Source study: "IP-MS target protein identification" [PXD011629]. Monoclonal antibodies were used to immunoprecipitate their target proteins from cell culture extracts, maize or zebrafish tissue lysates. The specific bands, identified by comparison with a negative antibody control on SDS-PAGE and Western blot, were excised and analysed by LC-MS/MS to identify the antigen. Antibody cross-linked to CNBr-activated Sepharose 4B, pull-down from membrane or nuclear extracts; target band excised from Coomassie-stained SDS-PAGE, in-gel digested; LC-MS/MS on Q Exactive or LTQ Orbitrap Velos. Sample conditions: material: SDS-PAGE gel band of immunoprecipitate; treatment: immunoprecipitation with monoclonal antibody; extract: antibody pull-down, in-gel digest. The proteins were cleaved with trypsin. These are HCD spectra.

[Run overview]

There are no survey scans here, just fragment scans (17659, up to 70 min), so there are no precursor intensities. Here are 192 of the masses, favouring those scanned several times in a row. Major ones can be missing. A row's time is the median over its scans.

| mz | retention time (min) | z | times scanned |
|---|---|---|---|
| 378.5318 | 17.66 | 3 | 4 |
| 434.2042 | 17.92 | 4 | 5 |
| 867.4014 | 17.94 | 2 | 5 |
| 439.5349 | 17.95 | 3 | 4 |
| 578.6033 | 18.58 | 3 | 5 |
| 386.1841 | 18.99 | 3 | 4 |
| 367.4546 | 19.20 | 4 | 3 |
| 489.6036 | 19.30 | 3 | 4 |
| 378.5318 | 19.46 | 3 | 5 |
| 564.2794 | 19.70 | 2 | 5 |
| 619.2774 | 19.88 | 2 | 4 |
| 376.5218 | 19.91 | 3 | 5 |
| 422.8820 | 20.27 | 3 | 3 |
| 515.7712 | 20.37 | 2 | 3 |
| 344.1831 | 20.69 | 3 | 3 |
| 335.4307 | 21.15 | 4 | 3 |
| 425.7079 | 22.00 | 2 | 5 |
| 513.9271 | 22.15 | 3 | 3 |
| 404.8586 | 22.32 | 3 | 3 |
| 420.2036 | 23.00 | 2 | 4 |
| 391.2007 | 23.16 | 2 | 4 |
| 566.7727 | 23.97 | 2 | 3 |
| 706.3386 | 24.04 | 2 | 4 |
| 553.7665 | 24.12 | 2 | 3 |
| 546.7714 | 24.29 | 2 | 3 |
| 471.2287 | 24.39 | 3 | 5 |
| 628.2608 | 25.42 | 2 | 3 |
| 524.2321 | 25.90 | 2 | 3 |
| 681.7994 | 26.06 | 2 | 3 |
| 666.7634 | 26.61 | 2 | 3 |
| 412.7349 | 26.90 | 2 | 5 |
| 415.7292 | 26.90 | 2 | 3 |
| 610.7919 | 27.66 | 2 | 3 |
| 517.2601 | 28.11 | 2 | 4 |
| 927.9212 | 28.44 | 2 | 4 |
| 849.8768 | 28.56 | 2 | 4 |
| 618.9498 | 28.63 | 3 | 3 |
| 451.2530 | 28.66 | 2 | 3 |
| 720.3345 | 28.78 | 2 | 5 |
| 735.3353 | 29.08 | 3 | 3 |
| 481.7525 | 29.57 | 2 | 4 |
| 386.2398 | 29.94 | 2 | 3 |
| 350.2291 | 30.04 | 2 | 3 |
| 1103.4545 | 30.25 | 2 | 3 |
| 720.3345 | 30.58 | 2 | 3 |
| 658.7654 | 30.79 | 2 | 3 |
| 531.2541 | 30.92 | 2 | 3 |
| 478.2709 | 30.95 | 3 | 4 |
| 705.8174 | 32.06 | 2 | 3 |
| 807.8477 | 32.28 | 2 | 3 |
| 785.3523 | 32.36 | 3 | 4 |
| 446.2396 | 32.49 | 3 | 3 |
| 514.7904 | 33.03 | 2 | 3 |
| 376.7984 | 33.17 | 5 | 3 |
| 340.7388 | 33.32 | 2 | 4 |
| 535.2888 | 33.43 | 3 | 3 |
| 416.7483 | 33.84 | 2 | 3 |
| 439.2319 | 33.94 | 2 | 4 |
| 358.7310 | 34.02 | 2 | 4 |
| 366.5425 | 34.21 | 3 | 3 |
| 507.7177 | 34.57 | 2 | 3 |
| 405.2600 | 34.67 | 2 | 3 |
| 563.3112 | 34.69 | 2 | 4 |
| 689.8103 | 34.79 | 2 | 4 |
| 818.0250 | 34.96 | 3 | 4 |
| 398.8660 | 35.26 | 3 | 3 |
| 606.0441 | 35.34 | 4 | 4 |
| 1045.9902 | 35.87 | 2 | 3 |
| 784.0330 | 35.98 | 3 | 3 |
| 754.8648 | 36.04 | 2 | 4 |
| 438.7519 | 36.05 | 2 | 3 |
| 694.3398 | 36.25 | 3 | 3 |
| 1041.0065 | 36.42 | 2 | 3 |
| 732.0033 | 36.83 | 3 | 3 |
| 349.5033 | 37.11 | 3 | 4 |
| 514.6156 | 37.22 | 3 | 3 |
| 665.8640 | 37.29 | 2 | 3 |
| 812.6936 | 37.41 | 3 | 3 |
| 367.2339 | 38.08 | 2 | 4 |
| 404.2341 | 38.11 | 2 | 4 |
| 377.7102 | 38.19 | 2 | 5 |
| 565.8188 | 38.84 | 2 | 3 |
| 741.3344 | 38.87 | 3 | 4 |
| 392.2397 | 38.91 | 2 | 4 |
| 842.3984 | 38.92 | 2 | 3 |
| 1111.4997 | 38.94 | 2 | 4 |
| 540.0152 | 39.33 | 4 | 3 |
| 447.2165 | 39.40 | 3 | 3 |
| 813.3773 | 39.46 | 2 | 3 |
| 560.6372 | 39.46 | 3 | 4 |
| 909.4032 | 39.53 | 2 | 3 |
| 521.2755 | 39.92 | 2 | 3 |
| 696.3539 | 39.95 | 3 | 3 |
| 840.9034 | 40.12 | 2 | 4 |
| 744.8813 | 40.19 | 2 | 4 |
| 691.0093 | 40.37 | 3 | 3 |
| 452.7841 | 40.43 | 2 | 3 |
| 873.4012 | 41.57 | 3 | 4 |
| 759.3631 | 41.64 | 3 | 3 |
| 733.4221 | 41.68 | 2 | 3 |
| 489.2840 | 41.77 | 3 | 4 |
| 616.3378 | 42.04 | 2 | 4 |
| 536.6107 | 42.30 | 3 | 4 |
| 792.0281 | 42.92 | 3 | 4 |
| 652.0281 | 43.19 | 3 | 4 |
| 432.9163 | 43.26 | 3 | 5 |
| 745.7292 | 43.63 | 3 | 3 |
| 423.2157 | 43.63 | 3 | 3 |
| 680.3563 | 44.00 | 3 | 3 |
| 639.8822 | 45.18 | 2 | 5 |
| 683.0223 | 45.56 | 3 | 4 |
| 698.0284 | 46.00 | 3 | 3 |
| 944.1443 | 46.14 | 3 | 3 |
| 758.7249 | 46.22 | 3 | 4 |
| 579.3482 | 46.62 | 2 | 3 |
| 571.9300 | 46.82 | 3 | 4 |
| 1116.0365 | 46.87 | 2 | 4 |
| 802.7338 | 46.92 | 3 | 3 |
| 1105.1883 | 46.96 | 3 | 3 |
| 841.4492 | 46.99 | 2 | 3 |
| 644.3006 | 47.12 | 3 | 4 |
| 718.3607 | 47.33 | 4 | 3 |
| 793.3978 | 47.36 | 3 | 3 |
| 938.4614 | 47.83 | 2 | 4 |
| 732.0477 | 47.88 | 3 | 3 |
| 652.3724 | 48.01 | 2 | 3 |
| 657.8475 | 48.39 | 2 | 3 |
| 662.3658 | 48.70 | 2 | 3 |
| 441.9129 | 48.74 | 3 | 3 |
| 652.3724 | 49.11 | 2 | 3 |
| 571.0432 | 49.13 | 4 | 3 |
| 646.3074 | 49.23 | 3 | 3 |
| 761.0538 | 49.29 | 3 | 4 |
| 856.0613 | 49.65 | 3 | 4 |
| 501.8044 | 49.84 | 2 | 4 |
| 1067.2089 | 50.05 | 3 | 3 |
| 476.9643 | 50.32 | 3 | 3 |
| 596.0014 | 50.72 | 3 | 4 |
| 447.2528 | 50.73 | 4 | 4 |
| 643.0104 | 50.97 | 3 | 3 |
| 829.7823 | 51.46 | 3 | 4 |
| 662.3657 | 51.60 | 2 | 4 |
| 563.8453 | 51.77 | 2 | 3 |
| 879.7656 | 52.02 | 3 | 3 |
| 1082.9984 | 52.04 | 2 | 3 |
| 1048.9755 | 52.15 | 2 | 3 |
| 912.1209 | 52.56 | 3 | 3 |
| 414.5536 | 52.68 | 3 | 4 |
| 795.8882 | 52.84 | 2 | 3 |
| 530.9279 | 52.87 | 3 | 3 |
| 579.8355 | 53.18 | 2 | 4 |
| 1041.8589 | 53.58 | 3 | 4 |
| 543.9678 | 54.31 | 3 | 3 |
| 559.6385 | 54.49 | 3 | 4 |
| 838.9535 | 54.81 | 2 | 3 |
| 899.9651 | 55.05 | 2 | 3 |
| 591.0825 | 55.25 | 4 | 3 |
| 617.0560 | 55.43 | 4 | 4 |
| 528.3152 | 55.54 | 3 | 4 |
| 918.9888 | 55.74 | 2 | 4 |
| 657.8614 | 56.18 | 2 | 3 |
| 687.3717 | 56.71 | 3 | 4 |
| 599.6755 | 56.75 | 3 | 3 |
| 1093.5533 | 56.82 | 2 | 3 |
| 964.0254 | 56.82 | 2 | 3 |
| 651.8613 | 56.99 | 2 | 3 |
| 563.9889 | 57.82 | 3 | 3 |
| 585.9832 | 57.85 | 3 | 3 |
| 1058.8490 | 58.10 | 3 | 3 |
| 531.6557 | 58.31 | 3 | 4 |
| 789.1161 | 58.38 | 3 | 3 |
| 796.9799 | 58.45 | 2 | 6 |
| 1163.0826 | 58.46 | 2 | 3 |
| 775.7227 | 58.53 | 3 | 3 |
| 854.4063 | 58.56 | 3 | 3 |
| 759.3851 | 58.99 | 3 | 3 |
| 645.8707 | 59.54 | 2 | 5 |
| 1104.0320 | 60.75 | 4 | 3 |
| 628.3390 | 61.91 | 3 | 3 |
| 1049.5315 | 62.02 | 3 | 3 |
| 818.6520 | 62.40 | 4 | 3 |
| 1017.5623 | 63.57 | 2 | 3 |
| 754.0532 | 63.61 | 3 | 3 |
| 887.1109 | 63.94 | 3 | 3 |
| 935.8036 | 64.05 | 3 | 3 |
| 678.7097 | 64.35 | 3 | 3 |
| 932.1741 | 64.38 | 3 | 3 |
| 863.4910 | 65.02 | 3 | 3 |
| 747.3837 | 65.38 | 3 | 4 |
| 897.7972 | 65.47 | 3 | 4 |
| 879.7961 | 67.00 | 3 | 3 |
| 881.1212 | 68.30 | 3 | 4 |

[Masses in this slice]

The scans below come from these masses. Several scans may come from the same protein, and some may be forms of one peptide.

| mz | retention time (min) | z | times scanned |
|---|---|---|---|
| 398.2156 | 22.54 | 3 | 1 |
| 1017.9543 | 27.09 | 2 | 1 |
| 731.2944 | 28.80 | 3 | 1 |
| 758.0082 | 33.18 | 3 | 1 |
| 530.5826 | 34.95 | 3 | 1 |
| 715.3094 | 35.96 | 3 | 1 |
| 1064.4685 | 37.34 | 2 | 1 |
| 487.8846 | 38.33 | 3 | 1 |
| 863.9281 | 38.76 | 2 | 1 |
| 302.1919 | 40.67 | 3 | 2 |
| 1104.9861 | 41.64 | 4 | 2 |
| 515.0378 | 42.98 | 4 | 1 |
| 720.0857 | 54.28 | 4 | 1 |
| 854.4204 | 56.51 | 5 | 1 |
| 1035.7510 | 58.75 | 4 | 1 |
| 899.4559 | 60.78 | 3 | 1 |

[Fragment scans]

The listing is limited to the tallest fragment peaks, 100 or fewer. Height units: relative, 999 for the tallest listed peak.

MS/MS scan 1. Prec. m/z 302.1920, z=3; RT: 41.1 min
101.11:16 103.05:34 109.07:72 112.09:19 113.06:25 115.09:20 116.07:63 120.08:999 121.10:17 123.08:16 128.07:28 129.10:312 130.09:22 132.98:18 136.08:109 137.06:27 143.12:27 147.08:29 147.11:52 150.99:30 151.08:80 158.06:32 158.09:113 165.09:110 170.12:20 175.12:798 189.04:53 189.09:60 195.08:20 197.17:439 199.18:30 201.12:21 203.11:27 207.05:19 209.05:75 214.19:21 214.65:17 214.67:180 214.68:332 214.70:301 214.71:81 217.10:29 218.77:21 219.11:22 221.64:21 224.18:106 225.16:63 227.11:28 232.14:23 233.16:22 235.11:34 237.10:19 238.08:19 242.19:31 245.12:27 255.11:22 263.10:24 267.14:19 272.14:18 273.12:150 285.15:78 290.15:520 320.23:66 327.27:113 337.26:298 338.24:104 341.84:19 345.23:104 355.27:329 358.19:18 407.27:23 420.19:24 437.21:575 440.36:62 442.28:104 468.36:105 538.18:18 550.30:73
Putative IDs:
1. KLLLFDR	98%
Source protein: 17S U2 SnRNP complex component HTATSF1 (HTATSF1, O43719, Homo sapiens)
Peak labels: 175.12 is y1, 290.15 is y2, 437.21 is y3, 219.11 is y3 2+, 550.30 is y4, 242.19 is b2, 355.27 is b3, 468.36 is b4, 158.09 is y1-NH3, 272.14 is y2-H2O, 273.12 is y2-NH3, 420.19 is y3-NH3, 267.14 is y4-NH3 2+, 224.18 is b2-H2O, 225.16 is b2-NH3, 337.26 is b3-H2O, 338.24 is b3-NH3, 101.11 is a1, 214.19 is a2, 327.27 is a3, 440.36 is a4, 235.11 is int(FD-CO), 263.10 is int(FD), 112.09 is immonium R-NH3, 120.08 is immonium F

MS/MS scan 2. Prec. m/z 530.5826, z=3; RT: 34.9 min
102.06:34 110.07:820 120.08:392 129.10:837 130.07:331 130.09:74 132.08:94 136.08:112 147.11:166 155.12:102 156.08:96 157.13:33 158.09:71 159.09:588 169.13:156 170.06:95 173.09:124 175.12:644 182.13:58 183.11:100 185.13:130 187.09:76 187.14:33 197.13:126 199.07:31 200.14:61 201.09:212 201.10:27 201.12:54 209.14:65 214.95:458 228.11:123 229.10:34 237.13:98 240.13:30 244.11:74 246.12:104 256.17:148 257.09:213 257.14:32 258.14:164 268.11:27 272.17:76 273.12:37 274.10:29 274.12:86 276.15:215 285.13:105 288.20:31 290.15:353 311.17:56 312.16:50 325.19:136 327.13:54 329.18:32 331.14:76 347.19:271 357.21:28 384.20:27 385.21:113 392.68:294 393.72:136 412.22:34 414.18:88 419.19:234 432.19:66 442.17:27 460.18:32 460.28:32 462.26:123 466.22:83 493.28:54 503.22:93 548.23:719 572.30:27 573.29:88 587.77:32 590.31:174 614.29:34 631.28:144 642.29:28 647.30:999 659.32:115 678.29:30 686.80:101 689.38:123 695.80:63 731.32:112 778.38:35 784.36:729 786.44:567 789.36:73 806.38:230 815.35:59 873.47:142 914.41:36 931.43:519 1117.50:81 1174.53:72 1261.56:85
Putative IDs:
1. KAESGWFHVEEDR	99%
Source protein: 17S U2 SnRNP complex component HTATSF1 (HTATSF1, O43719, Homo sapiens)
Peak labels: 175.12 is y1, 290.15 is y2, 419.19 is y3, 548.23 is y4, 647.30 is y5, 784.36 is y6, 392.68 is y6 2+, 931.43 is y7, 466.22 is y7 2+, 1117.50 is y8, 1174.53 is y9, 587.77 is y9 2+, 1261.56 is y10, 631.28 is y10 2+, 695.80 is y11 2+, 731.32 is y12 2+, 200.14 is b2, 329.18 is b3, 659.32 is b6, 806.38 is b7, 158.09 is y1-NH3, 273.12 is y2-NH3, 914.41 is y7-NH3, 686.80 is y11-H2O 2+, 182.13 is b2-H2O, 183.11 is b2-NH3, 311.17 is b3-H2O, 312.16 is b3-NH3, 228.11 is b5-H2O 2+, 642.29 is b6-NH3, 789.36 is b7-NH3, 778.38 is a7, 173.09 is int(AE-CO), 201.09 is int(AE), 209.14 is int(HV-CO), 237.13 is int(HV), 244.11 is int(GW), 257.14 is int(FH-CO), 274.10 is int(ESG), 285.13 is int(FH), 331.14 is int(SGW), 384.20 is int(FHV), 460.18 is int(ESGW), 102.06 is immonium E, 110.07 is immonium H, 120.08 is immonium F, 159.09 is immonium W

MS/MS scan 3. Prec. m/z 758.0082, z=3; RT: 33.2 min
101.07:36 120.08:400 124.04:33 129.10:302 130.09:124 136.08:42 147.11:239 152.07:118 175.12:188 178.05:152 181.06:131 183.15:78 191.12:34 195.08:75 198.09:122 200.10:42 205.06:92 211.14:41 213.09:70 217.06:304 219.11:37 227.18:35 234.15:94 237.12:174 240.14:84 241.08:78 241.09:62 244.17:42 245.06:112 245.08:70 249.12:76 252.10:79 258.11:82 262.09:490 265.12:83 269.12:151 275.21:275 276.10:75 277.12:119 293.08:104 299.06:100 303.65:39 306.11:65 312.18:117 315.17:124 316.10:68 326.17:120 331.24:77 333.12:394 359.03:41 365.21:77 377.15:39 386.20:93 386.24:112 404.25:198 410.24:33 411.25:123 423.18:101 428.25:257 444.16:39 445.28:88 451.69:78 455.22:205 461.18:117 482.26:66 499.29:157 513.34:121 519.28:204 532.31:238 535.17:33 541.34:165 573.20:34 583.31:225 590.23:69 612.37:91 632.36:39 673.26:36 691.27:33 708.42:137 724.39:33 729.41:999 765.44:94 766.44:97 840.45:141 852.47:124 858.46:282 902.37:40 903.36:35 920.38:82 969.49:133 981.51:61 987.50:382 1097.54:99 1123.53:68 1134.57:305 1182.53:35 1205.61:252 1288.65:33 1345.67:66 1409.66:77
Putative IDs:
1. M[Oxidation]NAQETATGM[Oxidation]AFEEPIDEKK	99%
Source protein: 17S U2 SnRNP complex component HTATSF1 (HTATSF1, O43719, Homo sapiens)
Peak labels: 147.11 is y1, 275.21 is y2, 404.25 is y3, 519.28 is y4, 632.36 is y5, 729.41 is y6, 365.21 is y6 2+, 858.46 is y7, 987.50 is y8, 1134.57 is y9, 1205.61 is y10, 1409.66 is y12, 262.09 is b2, 333.12 is b3, 461.18 is b4, 590.23 is b5, 691.27 is b6, 920.38 is b9, 129.10 is y1-H2O, 130.09 is y1-NH3, 386.24 is y3-H2O, 840.45 is y7-H2O, 969.49 is y8-H2O, 1288.65 is y11-CH4SO, 1345.67 is y12-CH4SO, 198.09 is b2-CH4SO, 245.06 is b2-NH3, 269.12 is b3-CH4SO, 316.10 is b3-NH3, 444.16 is b4-NH3, 573.20 is b5-NH3, 673.26 is b6-H2O, 902.37 is b9-H2O, 903.36 is b9-NH3, 183.15 is int(PI-CO), 191.12 is int(AF-CO), 200.10 is int(AQ), 205.06 is int(GM[Oxidation]), 211.14 is int(PI), 219.11 is int(AF), 245.08 is int(DE), 249.12 is int(FE-CO), 258.11 is int(QE), 276.10 is int(GM[Oxidation]A), 277.12 is int(FE), 306.11 is int(TGM[Oxidation]), 326.17 is int(PID), 377.15 is int(ATGM[Oxidation]), 455.22 is int(EPID), 583.31 is int(PIDEK), 101.07 is immonium Q, 120.08 is immonium F

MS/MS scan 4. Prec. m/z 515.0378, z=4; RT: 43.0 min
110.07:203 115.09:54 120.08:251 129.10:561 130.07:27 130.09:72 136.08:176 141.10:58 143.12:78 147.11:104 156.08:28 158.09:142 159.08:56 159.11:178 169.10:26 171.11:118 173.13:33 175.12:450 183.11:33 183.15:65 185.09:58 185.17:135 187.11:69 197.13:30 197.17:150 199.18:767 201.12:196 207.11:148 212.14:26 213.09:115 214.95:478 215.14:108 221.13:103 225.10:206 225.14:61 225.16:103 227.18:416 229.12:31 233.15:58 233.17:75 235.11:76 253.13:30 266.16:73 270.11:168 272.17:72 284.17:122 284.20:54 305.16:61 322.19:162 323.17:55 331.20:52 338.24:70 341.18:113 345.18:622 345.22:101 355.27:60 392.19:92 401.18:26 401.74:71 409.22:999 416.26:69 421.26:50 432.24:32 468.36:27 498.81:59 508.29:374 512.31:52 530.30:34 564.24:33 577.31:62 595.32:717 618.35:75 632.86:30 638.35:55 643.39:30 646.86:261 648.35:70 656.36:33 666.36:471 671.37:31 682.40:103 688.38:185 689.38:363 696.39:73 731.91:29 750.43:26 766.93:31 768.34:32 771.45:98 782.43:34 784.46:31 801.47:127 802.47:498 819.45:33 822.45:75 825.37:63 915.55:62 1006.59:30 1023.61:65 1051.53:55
Against scan 1, this peptide measures about 1152.57 Da heavier. Shared peaks include scan 1's b3, b4 and y1.
Putative IDs:
1. KLLLFDRHPDGVASVSFR	99%
Source protein: 17S U2 SnRNP complex component HTATSF1 (HTATSF1, O43719, Homo sapiens)
Peak labels: 175.12 is y1, 322.19 is y2, 409.22 is y3, 508.29 is y4, 595.32 is y5, 666.36 is y6, 822.45 is y8, 355.27 is b3, 468.36 is b4, 1023.61 is b8, 512.31 is b8 2+, 618.35 is b10 2+, 646.86 is b11 2+, 696.39 is b12 2+, 731.91 is b13 2+, 158.09 is y1-NH3, 305.16 is y2-NH3, 392.19 is y3-NH3, 577.31 is y5-H2O, 648.35 is y6-H2O, 225.16 is b2-NH3, 338.24 is b3-NH3, 1006.59 is b8-NH3, 638.35 is b11-NH3 2+, 270.11 is int(PDG), 110.07 is immonium H, 120.08 is immonium F

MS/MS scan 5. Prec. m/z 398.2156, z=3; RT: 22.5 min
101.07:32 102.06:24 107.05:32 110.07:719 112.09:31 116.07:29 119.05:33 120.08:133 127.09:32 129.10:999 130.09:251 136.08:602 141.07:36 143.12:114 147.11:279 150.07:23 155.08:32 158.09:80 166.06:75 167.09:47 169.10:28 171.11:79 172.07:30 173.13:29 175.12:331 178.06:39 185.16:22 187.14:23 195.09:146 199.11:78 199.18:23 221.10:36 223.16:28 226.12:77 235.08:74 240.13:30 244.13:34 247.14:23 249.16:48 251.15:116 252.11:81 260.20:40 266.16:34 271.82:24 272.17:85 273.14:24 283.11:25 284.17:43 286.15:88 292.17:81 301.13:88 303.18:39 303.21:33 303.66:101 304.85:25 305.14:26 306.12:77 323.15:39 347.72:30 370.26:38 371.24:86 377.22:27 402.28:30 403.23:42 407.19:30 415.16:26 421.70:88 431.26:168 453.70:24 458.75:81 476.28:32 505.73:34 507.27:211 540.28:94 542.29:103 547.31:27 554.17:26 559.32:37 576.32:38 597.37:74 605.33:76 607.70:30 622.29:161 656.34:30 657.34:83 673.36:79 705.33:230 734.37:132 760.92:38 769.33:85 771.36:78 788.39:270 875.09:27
Putative IDs:
1. LYKDNQGNLK	99%
Source protein: 17S U2 SnRNP complex component HTATSF1 (HTATSF1, O43719, Homo sapiens)
Peak labels: 147.11 is y1, 260.20 is y2, 431.26 is y4, 559.32 is y5, 673.36 is y6, 788.39 is y7, 458.75 is y8 2+, 540.28 is y9 2+, 129.10 is y1-H2O, 130.09 is y1-NH3, 542.29 is y5-NH3, 656.34 is y6-NH3, 771.36 is y7-NH3, 249.16 is a2, 407.19 is int(YKD), 415.16 is int(DNQG), 101.07 is immonium Q, 136.08 is immonium Y

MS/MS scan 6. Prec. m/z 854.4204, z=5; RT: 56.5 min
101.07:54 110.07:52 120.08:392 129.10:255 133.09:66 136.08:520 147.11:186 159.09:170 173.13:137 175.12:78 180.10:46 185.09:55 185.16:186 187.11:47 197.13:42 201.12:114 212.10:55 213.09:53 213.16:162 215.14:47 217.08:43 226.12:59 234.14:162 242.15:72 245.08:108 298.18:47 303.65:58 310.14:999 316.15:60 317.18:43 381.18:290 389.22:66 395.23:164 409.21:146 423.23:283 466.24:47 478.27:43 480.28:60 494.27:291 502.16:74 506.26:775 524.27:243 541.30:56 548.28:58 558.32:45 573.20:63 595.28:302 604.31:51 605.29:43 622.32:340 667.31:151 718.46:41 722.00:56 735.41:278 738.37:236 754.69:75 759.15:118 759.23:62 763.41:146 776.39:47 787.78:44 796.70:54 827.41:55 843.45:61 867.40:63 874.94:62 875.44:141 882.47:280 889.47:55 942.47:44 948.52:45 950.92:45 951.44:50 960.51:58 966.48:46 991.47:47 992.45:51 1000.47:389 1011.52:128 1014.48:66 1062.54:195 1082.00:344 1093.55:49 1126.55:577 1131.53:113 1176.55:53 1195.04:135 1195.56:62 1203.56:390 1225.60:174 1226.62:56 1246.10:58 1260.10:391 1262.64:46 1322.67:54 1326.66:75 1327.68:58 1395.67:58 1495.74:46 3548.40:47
Putative IDs:
1. KAESGWFHVEEDRNTNVYVSGLPPDITVDEFIQLM[Oxidation]SK selected as M+1	90%
Source protein: 17S U2 SnRNP complex component HTATSF1 (HTATSF1, O43719, Homo sapiens)
Peak labels: 147.11 is y1, 234.14 is y2, 381.18 is y3, 494.27 is y4, 622.32 is y5, 735.41 is y6, 882.47 is y7, 1011.52 is y8, 506.26 is y8 2+, 1126.55 is y9, 1225.60 is y10, 1326.66 is y11, 874.94 is y15 2+, 950.92 is b16 2+, 1000.47 is b17 2+, 667.31 is b17 3+, 1082.00 is b18 2+, 1131.53 is b19 2+, 754.69 is b19 3+, 1203.56 is b21 2+, 1260.10 is b22 2+, 129.10 is y1-H2O, 317.18 is y3-CH4SO, 558.32 is y5-CH4SO, 604.31 is y5-H2O, 605.29 is y5-NH3, 1062.54 is y9-CH4SO, 1195.04 is b21-NH3 2+, 173.13 is int(TV-CO), 185.09 is int(PD-CO), 187.11 is int(VS), 197.13 is int(IT-H2O), 201.12 is int(TV), 213.09 is int(PD), 215.14 is int(IT), 217.08 is int(ES), 242.15 is int(IQ), 245.08 is int(ED), 310.14 is int(PPD), 316.15 is int(TVD), 389.22 is int(FIQ), 423.23 is int(LPPD), 524.27 is int(PPDIT), 101.07 is immonium Q, 110.07 is immonium H, 120.08 is immonium F, 136.08 is immonium Y, 159.09 is immonium W, 875.44 is y15 2+ isotope

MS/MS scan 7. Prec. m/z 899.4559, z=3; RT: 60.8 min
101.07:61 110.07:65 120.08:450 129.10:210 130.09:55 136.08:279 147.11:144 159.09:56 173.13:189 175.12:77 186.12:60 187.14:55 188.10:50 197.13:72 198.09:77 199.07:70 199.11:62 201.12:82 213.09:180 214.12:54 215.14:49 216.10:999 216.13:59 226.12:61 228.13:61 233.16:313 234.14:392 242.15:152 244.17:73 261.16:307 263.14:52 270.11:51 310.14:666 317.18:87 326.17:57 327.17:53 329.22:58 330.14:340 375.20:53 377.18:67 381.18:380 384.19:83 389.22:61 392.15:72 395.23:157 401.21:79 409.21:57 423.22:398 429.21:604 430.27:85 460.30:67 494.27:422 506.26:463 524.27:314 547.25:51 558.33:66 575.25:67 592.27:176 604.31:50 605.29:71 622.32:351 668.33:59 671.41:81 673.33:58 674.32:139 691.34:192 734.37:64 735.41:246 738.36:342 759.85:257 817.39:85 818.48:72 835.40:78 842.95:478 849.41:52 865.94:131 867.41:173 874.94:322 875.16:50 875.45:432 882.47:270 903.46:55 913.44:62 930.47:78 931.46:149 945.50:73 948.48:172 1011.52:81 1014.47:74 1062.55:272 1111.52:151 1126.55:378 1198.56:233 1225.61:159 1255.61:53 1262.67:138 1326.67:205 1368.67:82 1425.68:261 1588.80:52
Putative IDs:
1. NTNVYVSGLPPDITVDEFIQLM[Oxidation]SK	99%
Source protein: 17S U2 SnRNP complex component HTATSF1 (HTATSF1, O43719, Homo sapiens)
Peak labels: 147.11 is y1, 234.14 is y2, 381.18 is y3, 494.27 is y4, 622.32 is y5, 735.41 is y6, 882.47 is y7, 1011.52 is y8, 506.26 is y8 2+, 1126.55 is y9, 1225.61 is y10, 1326.67 is y11, 874.94 is y15 2+, 216.10 is b2, 330.14 is b3, 429.21 is b4, 592.27 is b5, 691.34 is b6, 835.40 is b8, 948.48 is b9, 129.10 is y1-H2O, 130.09 is y1-NH3, 216.13 is y2-H2O, 317.18 is y3-CH4SO, 430.27 is y4-CH4SO, 558.33 is y5-CH4SO, 604.31 is y5-H2O, 605.29 is y5-NH3, 671.41 is y6-CH4SO, 818.48 is y7-CH4SO, 1062.55 is y9-CH4SO, 1262.67 is y11-CH4SO, 842.95 is y15-CH4SO 2+, 865.94 is y15-H2O 2+, 198.09 is b2-H2O, 199.07 is b2-NH3, 575.25 is b5-NH3, 673.33 is b6-H2O, 674.32 is b6-NH3, 817.39 is b8-H2O, 930.47 is b9-H2O, 931.46 is b9-NH3, 188.10 is a2, 401.21 is a4, 173.13 is int(TV-CO), 186.12 is int(NV-CO), 187.14 is int(IT-CO), 197.13 is int(IT-H2O), 201.12 is int(TV), 213.09 is int(PD), 214.12 is int(NV), 215.14 is int(IT), 233.16 is int(FI-CO), 242.15 is int(IQ), 261.16 is int(FI), 263.14 is int(VY), 310.14 is int(PPD), 326.17 is int(PDI), 377.18 is int(NVY), 389.22 is int(FIQ), 392.15 is int(DEF), 423.22 is int(LPPD), 524.27 is int(PPDIT), 101.07 is immonium Q, 120.08 is immonium F, 136.08 is immonium Y, 875.45 is y15 2+ isotope

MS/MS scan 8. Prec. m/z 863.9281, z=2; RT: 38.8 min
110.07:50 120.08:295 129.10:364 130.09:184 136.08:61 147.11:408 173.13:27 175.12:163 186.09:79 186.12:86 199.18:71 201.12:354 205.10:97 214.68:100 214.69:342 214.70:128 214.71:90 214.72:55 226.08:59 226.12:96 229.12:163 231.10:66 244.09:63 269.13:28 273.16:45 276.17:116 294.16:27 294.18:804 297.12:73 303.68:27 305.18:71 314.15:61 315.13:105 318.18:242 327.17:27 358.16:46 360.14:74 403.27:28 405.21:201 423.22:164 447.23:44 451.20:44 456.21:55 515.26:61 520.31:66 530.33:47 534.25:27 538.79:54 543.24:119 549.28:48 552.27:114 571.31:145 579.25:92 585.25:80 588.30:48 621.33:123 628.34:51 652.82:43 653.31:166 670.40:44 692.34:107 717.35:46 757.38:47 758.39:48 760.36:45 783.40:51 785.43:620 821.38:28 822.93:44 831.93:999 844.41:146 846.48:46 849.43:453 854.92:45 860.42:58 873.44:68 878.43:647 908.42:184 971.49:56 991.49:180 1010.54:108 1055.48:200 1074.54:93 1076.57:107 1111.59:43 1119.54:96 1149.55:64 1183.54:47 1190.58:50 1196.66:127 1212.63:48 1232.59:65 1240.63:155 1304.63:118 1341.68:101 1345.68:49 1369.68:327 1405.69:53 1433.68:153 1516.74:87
Putative IDs:
1. FGIIM[Oxidation]RDPQTEEFK	99%
Source protein: 17S U2 SnRNP complex component HTATSF1 (HTATSF1, O43719, Homo sapiens)
Peak labels: 147.11 is y1, 294.18 is y2, 423.22 is y3, 552.27 is y4, 653.31 is y5, 878.43 is y7, 1149.55 is y9, 205.10 is b2, 318.18 is b3, 849.43 is b7, 1074.54 is b9, 588.30 is b10 2+, 1304.63 is b11, 652.82 is b11 2+, 1433.68 is b12, 717.35 is b12 2+, 129.10 is y1-H2O, 130.09 is y1-NH3, 276.17 is y2-H2O, 405.21 is y3-H2O, 534.25 is y4-H2O, 860.42 is y7-H2O, 1232.59 is y10-CH4SO, 1345.68 is y11-CH4SO, 670.40 is b6-CH4SO, 785.43 is b7-CH4SO, 1010.54 is b9-CH4SO, 1111.59 is b10-CH4SO, 1240.63 is b11-CH4SO, 1369.68 is b12-CH4SO, 1516.74 is b13-CH4SO, 1405.69 is a12, 831.93 is prec-CH4SO 2+, 854.92 is prec-H2O 2+, 327.17 is int(PQT), 360.14 is int(TEE), 456.21 is int(PQTE), 585.25 is int(PQTEE), 120.08 is immonium F
Looks chimeric with: DLENAQFSEIQM[Oxidation]ER (2+), giving 175.12 is y1, 229.12 is b2, 358.16 is b3, 451.20 is y3, 543.24 is b5, 579.25 is y4, 692.34 is y5, 821.38 is y6, 908.42 is y7, 1055.48 is y8, 1183.54 is y9

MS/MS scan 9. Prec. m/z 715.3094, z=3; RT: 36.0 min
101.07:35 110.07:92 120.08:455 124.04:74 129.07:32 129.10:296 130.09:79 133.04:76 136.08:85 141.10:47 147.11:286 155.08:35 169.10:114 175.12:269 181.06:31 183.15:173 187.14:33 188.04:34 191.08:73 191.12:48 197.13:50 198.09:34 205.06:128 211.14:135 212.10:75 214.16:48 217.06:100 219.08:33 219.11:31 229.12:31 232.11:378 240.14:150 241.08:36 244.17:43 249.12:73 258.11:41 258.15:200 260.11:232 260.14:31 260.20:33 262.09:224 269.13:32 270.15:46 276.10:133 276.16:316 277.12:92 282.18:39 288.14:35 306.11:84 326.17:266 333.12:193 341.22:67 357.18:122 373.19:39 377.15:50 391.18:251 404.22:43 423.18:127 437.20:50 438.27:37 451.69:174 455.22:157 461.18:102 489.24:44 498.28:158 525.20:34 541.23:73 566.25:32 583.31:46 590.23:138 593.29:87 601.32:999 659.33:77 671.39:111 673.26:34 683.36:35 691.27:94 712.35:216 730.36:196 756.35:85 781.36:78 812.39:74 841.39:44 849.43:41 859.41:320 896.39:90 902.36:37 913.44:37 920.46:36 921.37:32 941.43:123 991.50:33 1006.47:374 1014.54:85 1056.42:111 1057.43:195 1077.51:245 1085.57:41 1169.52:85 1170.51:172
Against scan 3, the neutral mass is about 128.10 Da lighter. Recurring here: that scan's b2, b3, b4, b5, b6 and y1. Shifted by that mass: scan 3's y3 to 276.16 (y2 here), y4 to 391.18 (y3 here), y6 to 601.32 (y5 here), y7 to 730.36 (y6 here), y8 to 859.41 (y7 here).
Putative IDs:
1. M[Oxidation]NAQETATGM[Oxidation]AFEEPIDEK	99%
Source protein: 17S U2 SnRNP complex component HTATSF1 (HTATSF1, O43719, Homo sapiens)
Peak labels: 147.11 is y1, 276.16 is y2, 391.18 is y3, 601.32 is y5, 730.36 is y6, 859.41 is y7, 1006.47 is y8, 1077.51 is y9, 262.09 is b2, 333.12 is b3, 461.18 is b4, 590.23 is b5, 691.27 is b6, 129.10 is y1-H2O, 130.09 is y1-NH3, 258.15 is y2-H2O, 583.31 is y5-H2O, 712.35 is y6-H2O, 841.39 is y7-H2O, 198.09 is b2-CH4SO, 269.13 is b3-CH4SO, 673.26 is b6-H2O, 902.36 is b9-H2O, 183.15 is int(PI-CO), 191.08 is int(M[Oxidation]A-CO), 191.12 is int(AF-CO), 205.06 is int(GM[Oxidation]), 211.14 is int(PI), 219.08 is int(M[Oxidation]A), 219.11 is int(AF), 229.12 is int(ID), 249.12 is int(FE-CO), 258.11 is int(QE), 276.10 is int(GM[Oxidation]A), 277.12 is int(FE), 306.11 is int(TGM[Oxidation]), 326.17 is int(PID), 377.15 is int(ATGM[Oxidation]), 455.22 is int(EPID), 101.07 is immonium Q, 120.08 is immonium F

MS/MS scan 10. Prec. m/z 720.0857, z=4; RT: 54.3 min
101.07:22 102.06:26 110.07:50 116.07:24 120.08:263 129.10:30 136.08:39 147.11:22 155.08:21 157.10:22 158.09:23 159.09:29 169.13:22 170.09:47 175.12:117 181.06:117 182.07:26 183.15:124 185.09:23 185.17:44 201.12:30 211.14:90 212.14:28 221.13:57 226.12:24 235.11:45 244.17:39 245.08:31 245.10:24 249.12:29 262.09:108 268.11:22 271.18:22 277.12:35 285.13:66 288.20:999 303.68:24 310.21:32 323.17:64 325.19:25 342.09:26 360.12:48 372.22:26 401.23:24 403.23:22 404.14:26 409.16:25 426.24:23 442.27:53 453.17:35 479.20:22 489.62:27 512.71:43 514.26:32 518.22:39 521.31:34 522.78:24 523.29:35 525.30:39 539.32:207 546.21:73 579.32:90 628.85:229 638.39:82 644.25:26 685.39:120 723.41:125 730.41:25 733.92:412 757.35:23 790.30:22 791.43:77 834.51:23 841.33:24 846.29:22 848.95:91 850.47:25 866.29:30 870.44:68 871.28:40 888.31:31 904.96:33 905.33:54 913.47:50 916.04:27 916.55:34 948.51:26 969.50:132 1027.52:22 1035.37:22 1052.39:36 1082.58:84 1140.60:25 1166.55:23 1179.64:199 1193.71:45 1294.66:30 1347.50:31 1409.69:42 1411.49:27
Putative IDs:
1. NM[Oxidation]FHPM[Oxidation]DFEDDPLVLNEIREDLR	99%
Source protein: 17S U2 SnRNP complex component HTATSF1 (HTATSF1, O43719, Homo sapiens)
Peak labels: 175.12 is y1, 288.20 is y2, 403.23 is y3, 401.23 is y6 2+, 522.78 is y8 2+, 579.32 is y9 2+, 628.85 is y10 2+, 685.39 is y11 2+, 733.92 is y12 2+, 489.62 is y12 3+, 791.43 is y13 2+, 848.95 is y14 2+, 913.47 is y15 2+, 1166.55 is y19 2+, 262.09 is b2, 409.16 is b3, 546.21 is b4, 790.30 is b6, 905.33 is b7, 453.17 is b7 2+, 1052.39 is b8, 1411.49 is b11, 158.09 is y1-NH3, 271.18 is y2-NH3, 514.26 is y4-H2O, 1027.52 is y8-NH3, 1140.60 is y9-NH3, 904.96 is y15-NH3 2+, 841.33 is b7-CH4SO, 888.31 is b7-NH3, 1035.37 is b8-NH3, 1347.50 is b11-CH4SO, 518.22 is a4, 183.15 is int(PL-CO), 211.14 is int(PL), 245.08 is int(ED), 245.10 is int(PM[Oxidation]), 249.12 is int(FE-CO), 277.12 is int(FE), 285.13 is int(FH), 310.21 is int(PLV), 360.12 is int(PM[Oxidation]D), 102.06 is immonium E, 110.07 is immonium H, 120.08 is immonium F

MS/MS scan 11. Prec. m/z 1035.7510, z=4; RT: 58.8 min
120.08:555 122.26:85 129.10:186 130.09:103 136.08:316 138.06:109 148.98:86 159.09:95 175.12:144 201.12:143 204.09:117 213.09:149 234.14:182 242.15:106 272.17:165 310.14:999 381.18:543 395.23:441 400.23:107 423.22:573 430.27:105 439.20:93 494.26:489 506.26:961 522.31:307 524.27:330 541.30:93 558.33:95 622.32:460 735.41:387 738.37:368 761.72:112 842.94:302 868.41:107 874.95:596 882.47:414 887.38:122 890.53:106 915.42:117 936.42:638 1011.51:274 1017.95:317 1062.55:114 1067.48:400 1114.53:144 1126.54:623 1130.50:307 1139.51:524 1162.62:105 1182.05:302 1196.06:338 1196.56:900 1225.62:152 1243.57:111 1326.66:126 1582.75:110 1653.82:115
Putative IDs:
1. AESGWFHVEEDRNTNVYVSGLPPDITVDEFIQLM[Oxidation]SK selected as M+1	90%
Source protein: 17S U2 SnRNP complex component HTATSF1 (HTATSF1, O43719, Homo sapiens)
Peak labels: 234.14 is y2, 381.18 is y3, 494.26 is y4, 622.32 is y5, 735.41 is y6, 882.47 is y7, 1011.51 is y8, 506.26 is y8 2+, 1126.54 is y9, 1225.62 is y10, 1326.66 is y11, 874.95 is y15 2+, 936.42 is b16 2+, 1017.95 is b17 2+, 1067.48 is b18 2+, 1139.51 is b20 2+, 1196.06 is b21 2+, 129.10 is y1-H2O, 130.09 is y1-NH3, 430.27 is y4-CH4SO, 558.33 is y5-CH4SO, 1062.55 is y9-CH4SO, 842.94 is y15-CH4SO 2+, 1653.82 is y29-H2O 2+, 1130.50 is b20-H2O 2+, 201.12 is int(TV), 213.09 is int(PD), 242.15 is int(IQ), 310.14 is int(PPD), 423.22 is int(LPPD), 524.27 is int(PPDIT), 120.08 is immonium F, 136.08 is immonium Y, 159.09 is immonium W, 1196.56 is b21 2+ isotope

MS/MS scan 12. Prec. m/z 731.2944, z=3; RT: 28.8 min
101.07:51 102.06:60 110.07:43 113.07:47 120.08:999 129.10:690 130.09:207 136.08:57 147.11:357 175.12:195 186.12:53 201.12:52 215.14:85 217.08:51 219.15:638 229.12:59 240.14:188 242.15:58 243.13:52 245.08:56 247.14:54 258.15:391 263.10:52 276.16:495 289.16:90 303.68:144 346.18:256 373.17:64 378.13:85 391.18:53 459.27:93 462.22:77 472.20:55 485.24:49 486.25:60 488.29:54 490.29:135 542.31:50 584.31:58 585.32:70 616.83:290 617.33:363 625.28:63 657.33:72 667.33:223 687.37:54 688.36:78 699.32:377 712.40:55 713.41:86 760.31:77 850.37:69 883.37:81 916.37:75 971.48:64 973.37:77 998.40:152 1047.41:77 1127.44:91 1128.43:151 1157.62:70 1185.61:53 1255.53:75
Putative IDs:
1. VFDDESDEKEDEEYADEK	99%
Source protein: 17S U2 SnRNP complex component HTATSF1 (HTATSF1, O43719, Homo sapiens)
Peak labels: 147.11 is y1, 276.16 is y2, 391.18 is y3, 462.22 is y4, 625.28 is y5, 883.37 is y7, 998.40 is y8, 1127.44 is y9, 1255.53 is y10, 973.37 is y16 2+, 247.14 is b2, 129.10 is y1-H2O, 130.09 is y1-NH3, 258.15 is y2-H2O, 373.17 is y3-H2O, 219.15 is a2, 217.08 is int(ES), 245.08 is int(DE), 263.10 is int(FD), 378.13 is int(FDD), 102.06 is immonium E, 120.08 is immonium F, 136.08 is immonium Y

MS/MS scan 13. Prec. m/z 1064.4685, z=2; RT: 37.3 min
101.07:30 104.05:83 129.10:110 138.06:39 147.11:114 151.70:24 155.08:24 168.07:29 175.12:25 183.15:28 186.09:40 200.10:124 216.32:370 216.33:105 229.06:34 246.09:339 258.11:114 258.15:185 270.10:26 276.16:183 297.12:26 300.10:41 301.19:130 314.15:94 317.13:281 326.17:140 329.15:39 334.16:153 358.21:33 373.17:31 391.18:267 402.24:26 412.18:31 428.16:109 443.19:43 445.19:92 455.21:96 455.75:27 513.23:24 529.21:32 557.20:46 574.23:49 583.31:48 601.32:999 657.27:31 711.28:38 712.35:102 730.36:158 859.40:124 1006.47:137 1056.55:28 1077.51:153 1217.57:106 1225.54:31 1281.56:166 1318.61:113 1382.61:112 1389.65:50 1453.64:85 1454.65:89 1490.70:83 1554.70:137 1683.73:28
Relative to scan 9, this peptide measures about 15.98 Da lighter. Recurring here: scan 9's y1, y2, y3, y5, y6, y7, y8 and y9. Moved by the same mass: that scan's b4 to 445.19, b5 to 574.23.
Putative IDs:
1. MNAQETATGM[Oxidation]AFEEPIDEK	99%
Source protein: 17S U2 SnRNP complex component HTATSF1 (HTATSF1, O43719, Homo sapiens)
Peak labels: 147.11 is y1, 276.16 is y2, 391.18 is y3, 601.32 is y5, 730.36 is y6, 859.40 is y7, 1006.47 is y8, 1077.51 is y9, 1281.56 is y11, 1382.61 is y12, 1453.64 is y13, 1554.70 is y14, 1683.73 is y15, 246.09 is b2, 317.13 is b3, 445.19 is b4, 574.23 is b5, 129.10 is y1-H2O, 258.15 is y2-H2O, 373.17 is y3-H2O, 583.31 is y5-H2O, 712.35 is y6-H2O, 1217.57 is y11-CH4SO, 1318.61 is y12-CH4SO, 1389.65 is y13-CH4SO, 1490.70 is y14-CH4SO, 229.06 is b2-NH3, 300.10 is b3-NH3, 428.16 is b4-NH3, 557.20 is b5-NH3, 657.27 is b6-H2O, 186.09 is int(NA), 200.10 is int(AQ), 258.11 is int(QE), 314.15 is int(NAQ), 326.17 is int(PID), 329.15 is int(AQE), 443.19 is int(NAQE), 455.21 is int(EPID), 101.07 is immonium Q, 104.05 is immonium M, 1454.65 is y13 isotope

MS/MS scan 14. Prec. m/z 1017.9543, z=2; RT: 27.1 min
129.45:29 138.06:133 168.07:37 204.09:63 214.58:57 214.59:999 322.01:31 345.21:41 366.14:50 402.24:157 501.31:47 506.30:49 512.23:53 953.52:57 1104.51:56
Putative IDs:
1. ESEDDLNKESEEEVGPTK	60%
Source protein: 17S U2 SnRNP complex component HTATSF1 (HTATSF1, O43719, Homo sapiens), if the peptide is right
Peak labels: 345.21 is y3, 402.24 is y4, 501.31 is y5, 1104.51 is y10

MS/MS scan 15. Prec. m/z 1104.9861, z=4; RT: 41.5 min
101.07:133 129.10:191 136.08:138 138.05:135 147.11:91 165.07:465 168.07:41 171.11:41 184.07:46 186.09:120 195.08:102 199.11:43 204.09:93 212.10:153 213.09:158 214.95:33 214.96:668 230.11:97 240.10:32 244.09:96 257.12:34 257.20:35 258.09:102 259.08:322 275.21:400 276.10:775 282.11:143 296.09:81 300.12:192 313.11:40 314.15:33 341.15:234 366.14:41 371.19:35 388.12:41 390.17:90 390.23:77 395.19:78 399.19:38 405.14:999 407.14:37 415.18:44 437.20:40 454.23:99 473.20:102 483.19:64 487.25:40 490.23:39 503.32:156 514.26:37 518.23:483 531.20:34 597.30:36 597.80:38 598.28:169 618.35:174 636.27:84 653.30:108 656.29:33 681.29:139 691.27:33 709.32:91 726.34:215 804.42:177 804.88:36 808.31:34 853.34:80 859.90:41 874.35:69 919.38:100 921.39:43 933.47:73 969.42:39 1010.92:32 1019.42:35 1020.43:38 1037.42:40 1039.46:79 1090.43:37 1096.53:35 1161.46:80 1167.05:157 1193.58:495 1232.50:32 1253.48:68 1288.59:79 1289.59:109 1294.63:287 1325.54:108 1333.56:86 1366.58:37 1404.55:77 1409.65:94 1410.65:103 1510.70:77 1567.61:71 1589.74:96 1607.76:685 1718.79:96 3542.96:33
Putative IDs:
1. M[Oxidation]QELYGDGKDGDTQTDAGGEPDSLGQQPTDTPYEWDLDKK	99%
Source protein: 17S U2 SnRNP complex component HTATSF1 (HTATSF1, O43719, Homo sapiens)
Peak labels: 147.11 is y1, 275.21 is y2, 390.23 is y3, 503.32 is y4, 618.35 is y5, 804.42 is y6, 933.47 is y7, 1096.53 is y8, 1193.58 is y9, 597.30 is y9 2+, 1294.63 is y10, 1409.65 is y11, 1510.70 is y12, 1607.76 is y13, 1167.05 is y20 2+, 1288.59 is y23 2+, 276.10 is b2, 405.14 is b3, 518.23 is b4, 681.29 is b5, 853.34 is b7, 1325.54 is b12, 129.10 is y1-H2O, 257.20 is y2-H2O, 1589.74 is y13-H2O, 1718.79 is y14-NH3, 859.90 is y14-NH3 2+, 212.10 is b2-CH4SO, 258.09 is b2-H2O, 259.08 is b2-NH3, 341.15 is b3-CH4SO, 388.12 is b3-NH3, 454.23 is b4-CH4SO, 490.23 is a4, 653.30 is a5, 171.11 is int(LG), 186.09 is int(GQ), 199.11 is int(PT), 213.09 is int(PD), 230.11 is int(TQ), 244.09 is int(DAG), 257.12 is int(QQ), 282.11 is int(PDS-H2O), 300.12 is int(PDS), 314.15 is int(GQQ), 371.19 is int(QEL), 390.17 is int(PYE), 415.18 is int(PTDT), 598.28 is int(PDSLGQ), 691.27 is int(PYEWD), 101.07 is immonium Q, 136.08 is immonium Y, 597.80 is y9 2+ isotope, 1410.65 is y11 isotope

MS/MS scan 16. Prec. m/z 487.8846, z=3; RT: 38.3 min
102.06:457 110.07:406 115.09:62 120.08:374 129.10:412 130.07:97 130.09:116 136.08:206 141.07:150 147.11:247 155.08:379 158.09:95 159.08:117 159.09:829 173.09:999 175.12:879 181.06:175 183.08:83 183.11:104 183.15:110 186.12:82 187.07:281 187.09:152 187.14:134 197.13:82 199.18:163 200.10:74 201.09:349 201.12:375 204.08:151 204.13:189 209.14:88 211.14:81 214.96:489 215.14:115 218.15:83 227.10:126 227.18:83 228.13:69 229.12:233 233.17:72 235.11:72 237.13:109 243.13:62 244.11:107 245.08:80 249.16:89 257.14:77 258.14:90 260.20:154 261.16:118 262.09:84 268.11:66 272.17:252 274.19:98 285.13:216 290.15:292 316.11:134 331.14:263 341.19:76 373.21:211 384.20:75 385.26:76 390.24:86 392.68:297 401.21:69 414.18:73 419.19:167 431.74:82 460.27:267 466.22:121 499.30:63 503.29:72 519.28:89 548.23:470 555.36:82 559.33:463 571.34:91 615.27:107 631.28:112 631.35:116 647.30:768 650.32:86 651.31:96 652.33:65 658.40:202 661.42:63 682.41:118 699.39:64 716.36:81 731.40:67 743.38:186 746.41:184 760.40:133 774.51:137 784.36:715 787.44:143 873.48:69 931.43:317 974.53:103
Compared with scan 2, this peptide measures about 128.09 Da lighter. Shared peaks include that scan's y3, y4, y5, y6, y6 2+, y7, y7 2+ and y10 2+. Shifted by that mass: that scan's b3 to 201.09 (b2 here).
Putative IDs:
1. AESGWFHVEEDR	99%
Source protein: 17S U2 SnRNP complex component HTATSF1 (HTATSF1, O43719, Homo sapiens)
Peak labels: 175.12 is y1, 290.15 is y2, 419.19 is y3, 548.23 is y4, 647.30 is y5, 784.36 is y6, 392.68 is y6 2+, 931.43 is y7, 466.22 is y7 2+, 631.28 is y10 2+, 201.09 is b2, 158.09 is y1-NH3, 183.08 is b2-H2O, 173.09 is a2, 331.14 is int(SGW), 384.20 is int(FHV), 102.06 is immonium E, 110.07 is immonium H, 120.08 is immonium F, 159.09 is immonium W

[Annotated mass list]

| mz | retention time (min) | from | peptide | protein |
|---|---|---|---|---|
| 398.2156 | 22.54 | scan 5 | LYKDNQGNLK | HTATSF1 |
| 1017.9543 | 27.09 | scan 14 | ESEDDLNKESEEEVGPTK (uncertain) | HTATSF1, if the peptide is right |
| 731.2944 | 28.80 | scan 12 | VFDDESDEKEDEEYADEK | HTATSF1 |
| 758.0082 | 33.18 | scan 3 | M[Oxidation]NAQETATGM[Oxidation]AFEEPIDEKK | HTATSF1 |
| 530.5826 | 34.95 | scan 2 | KAESGWFHVEEDR | HTATSF1 |
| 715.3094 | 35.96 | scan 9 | M[Oxidation]NAQETATGM[Oxidation]AFEEPIDEK | HTATSF1 |
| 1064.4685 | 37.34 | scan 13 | MNAQETATGM[Oxidation]AFEEPIDEK | HTATSF1 |
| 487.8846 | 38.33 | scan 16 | AESGWFHVEEDR | HTATSF1 |
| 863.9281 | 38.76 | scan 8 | FGIIM[Oxidation]RDPQTEEFK | HTATSF1 |
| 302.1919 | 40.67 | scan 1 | KLLLFDR | HTATSF1 |
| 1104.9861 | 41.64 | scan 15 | M[Oxidation]QELYGDGKDGDTQTDAGGEPDSLGQQPTDTPYEWDLDKK | HTATSF1 |
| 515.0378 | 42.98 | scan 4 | KLLLFDRHPDGVASVSFR | HTATSF1 |
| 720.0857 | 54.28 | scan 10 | NM[Oxidation]FHPM[Oxidation]DFEDDPLVLNEIREDLR | HTATSF1 |
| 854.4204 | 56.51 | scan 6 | KAESGWFHVEEDRNTNVYVSGLPPDITVDEFIQLM[Oxidation]SK selected as M+1 | HTATSF1 |
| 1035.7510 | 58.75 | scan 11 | AESGWFHVEEDRNTNVYVSGLPPDITVDEFIQLM[Oxidation]SK selected as M+1 | HTATSF1 |
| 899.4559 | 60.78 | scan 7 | NTNVYVSGLPPDITVDEFIQLM[Oxidation]SK | HTATSF1 |

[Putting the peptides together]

- Scans 1, 2, 3, 4, 5, 6, 7, 8, 9, 10, 11, 12, 13, 15 and 16: 14 peptides of 17S U2 SnRNP complex component HTATSF1 (HTATSF1, O43719, Homo sapiens). These scans cover residues 18-57, 119-169, 172-181, 270-292, 303-320, 411-430 and 637-654 of its 755 residues. Scan 14 may belong here too.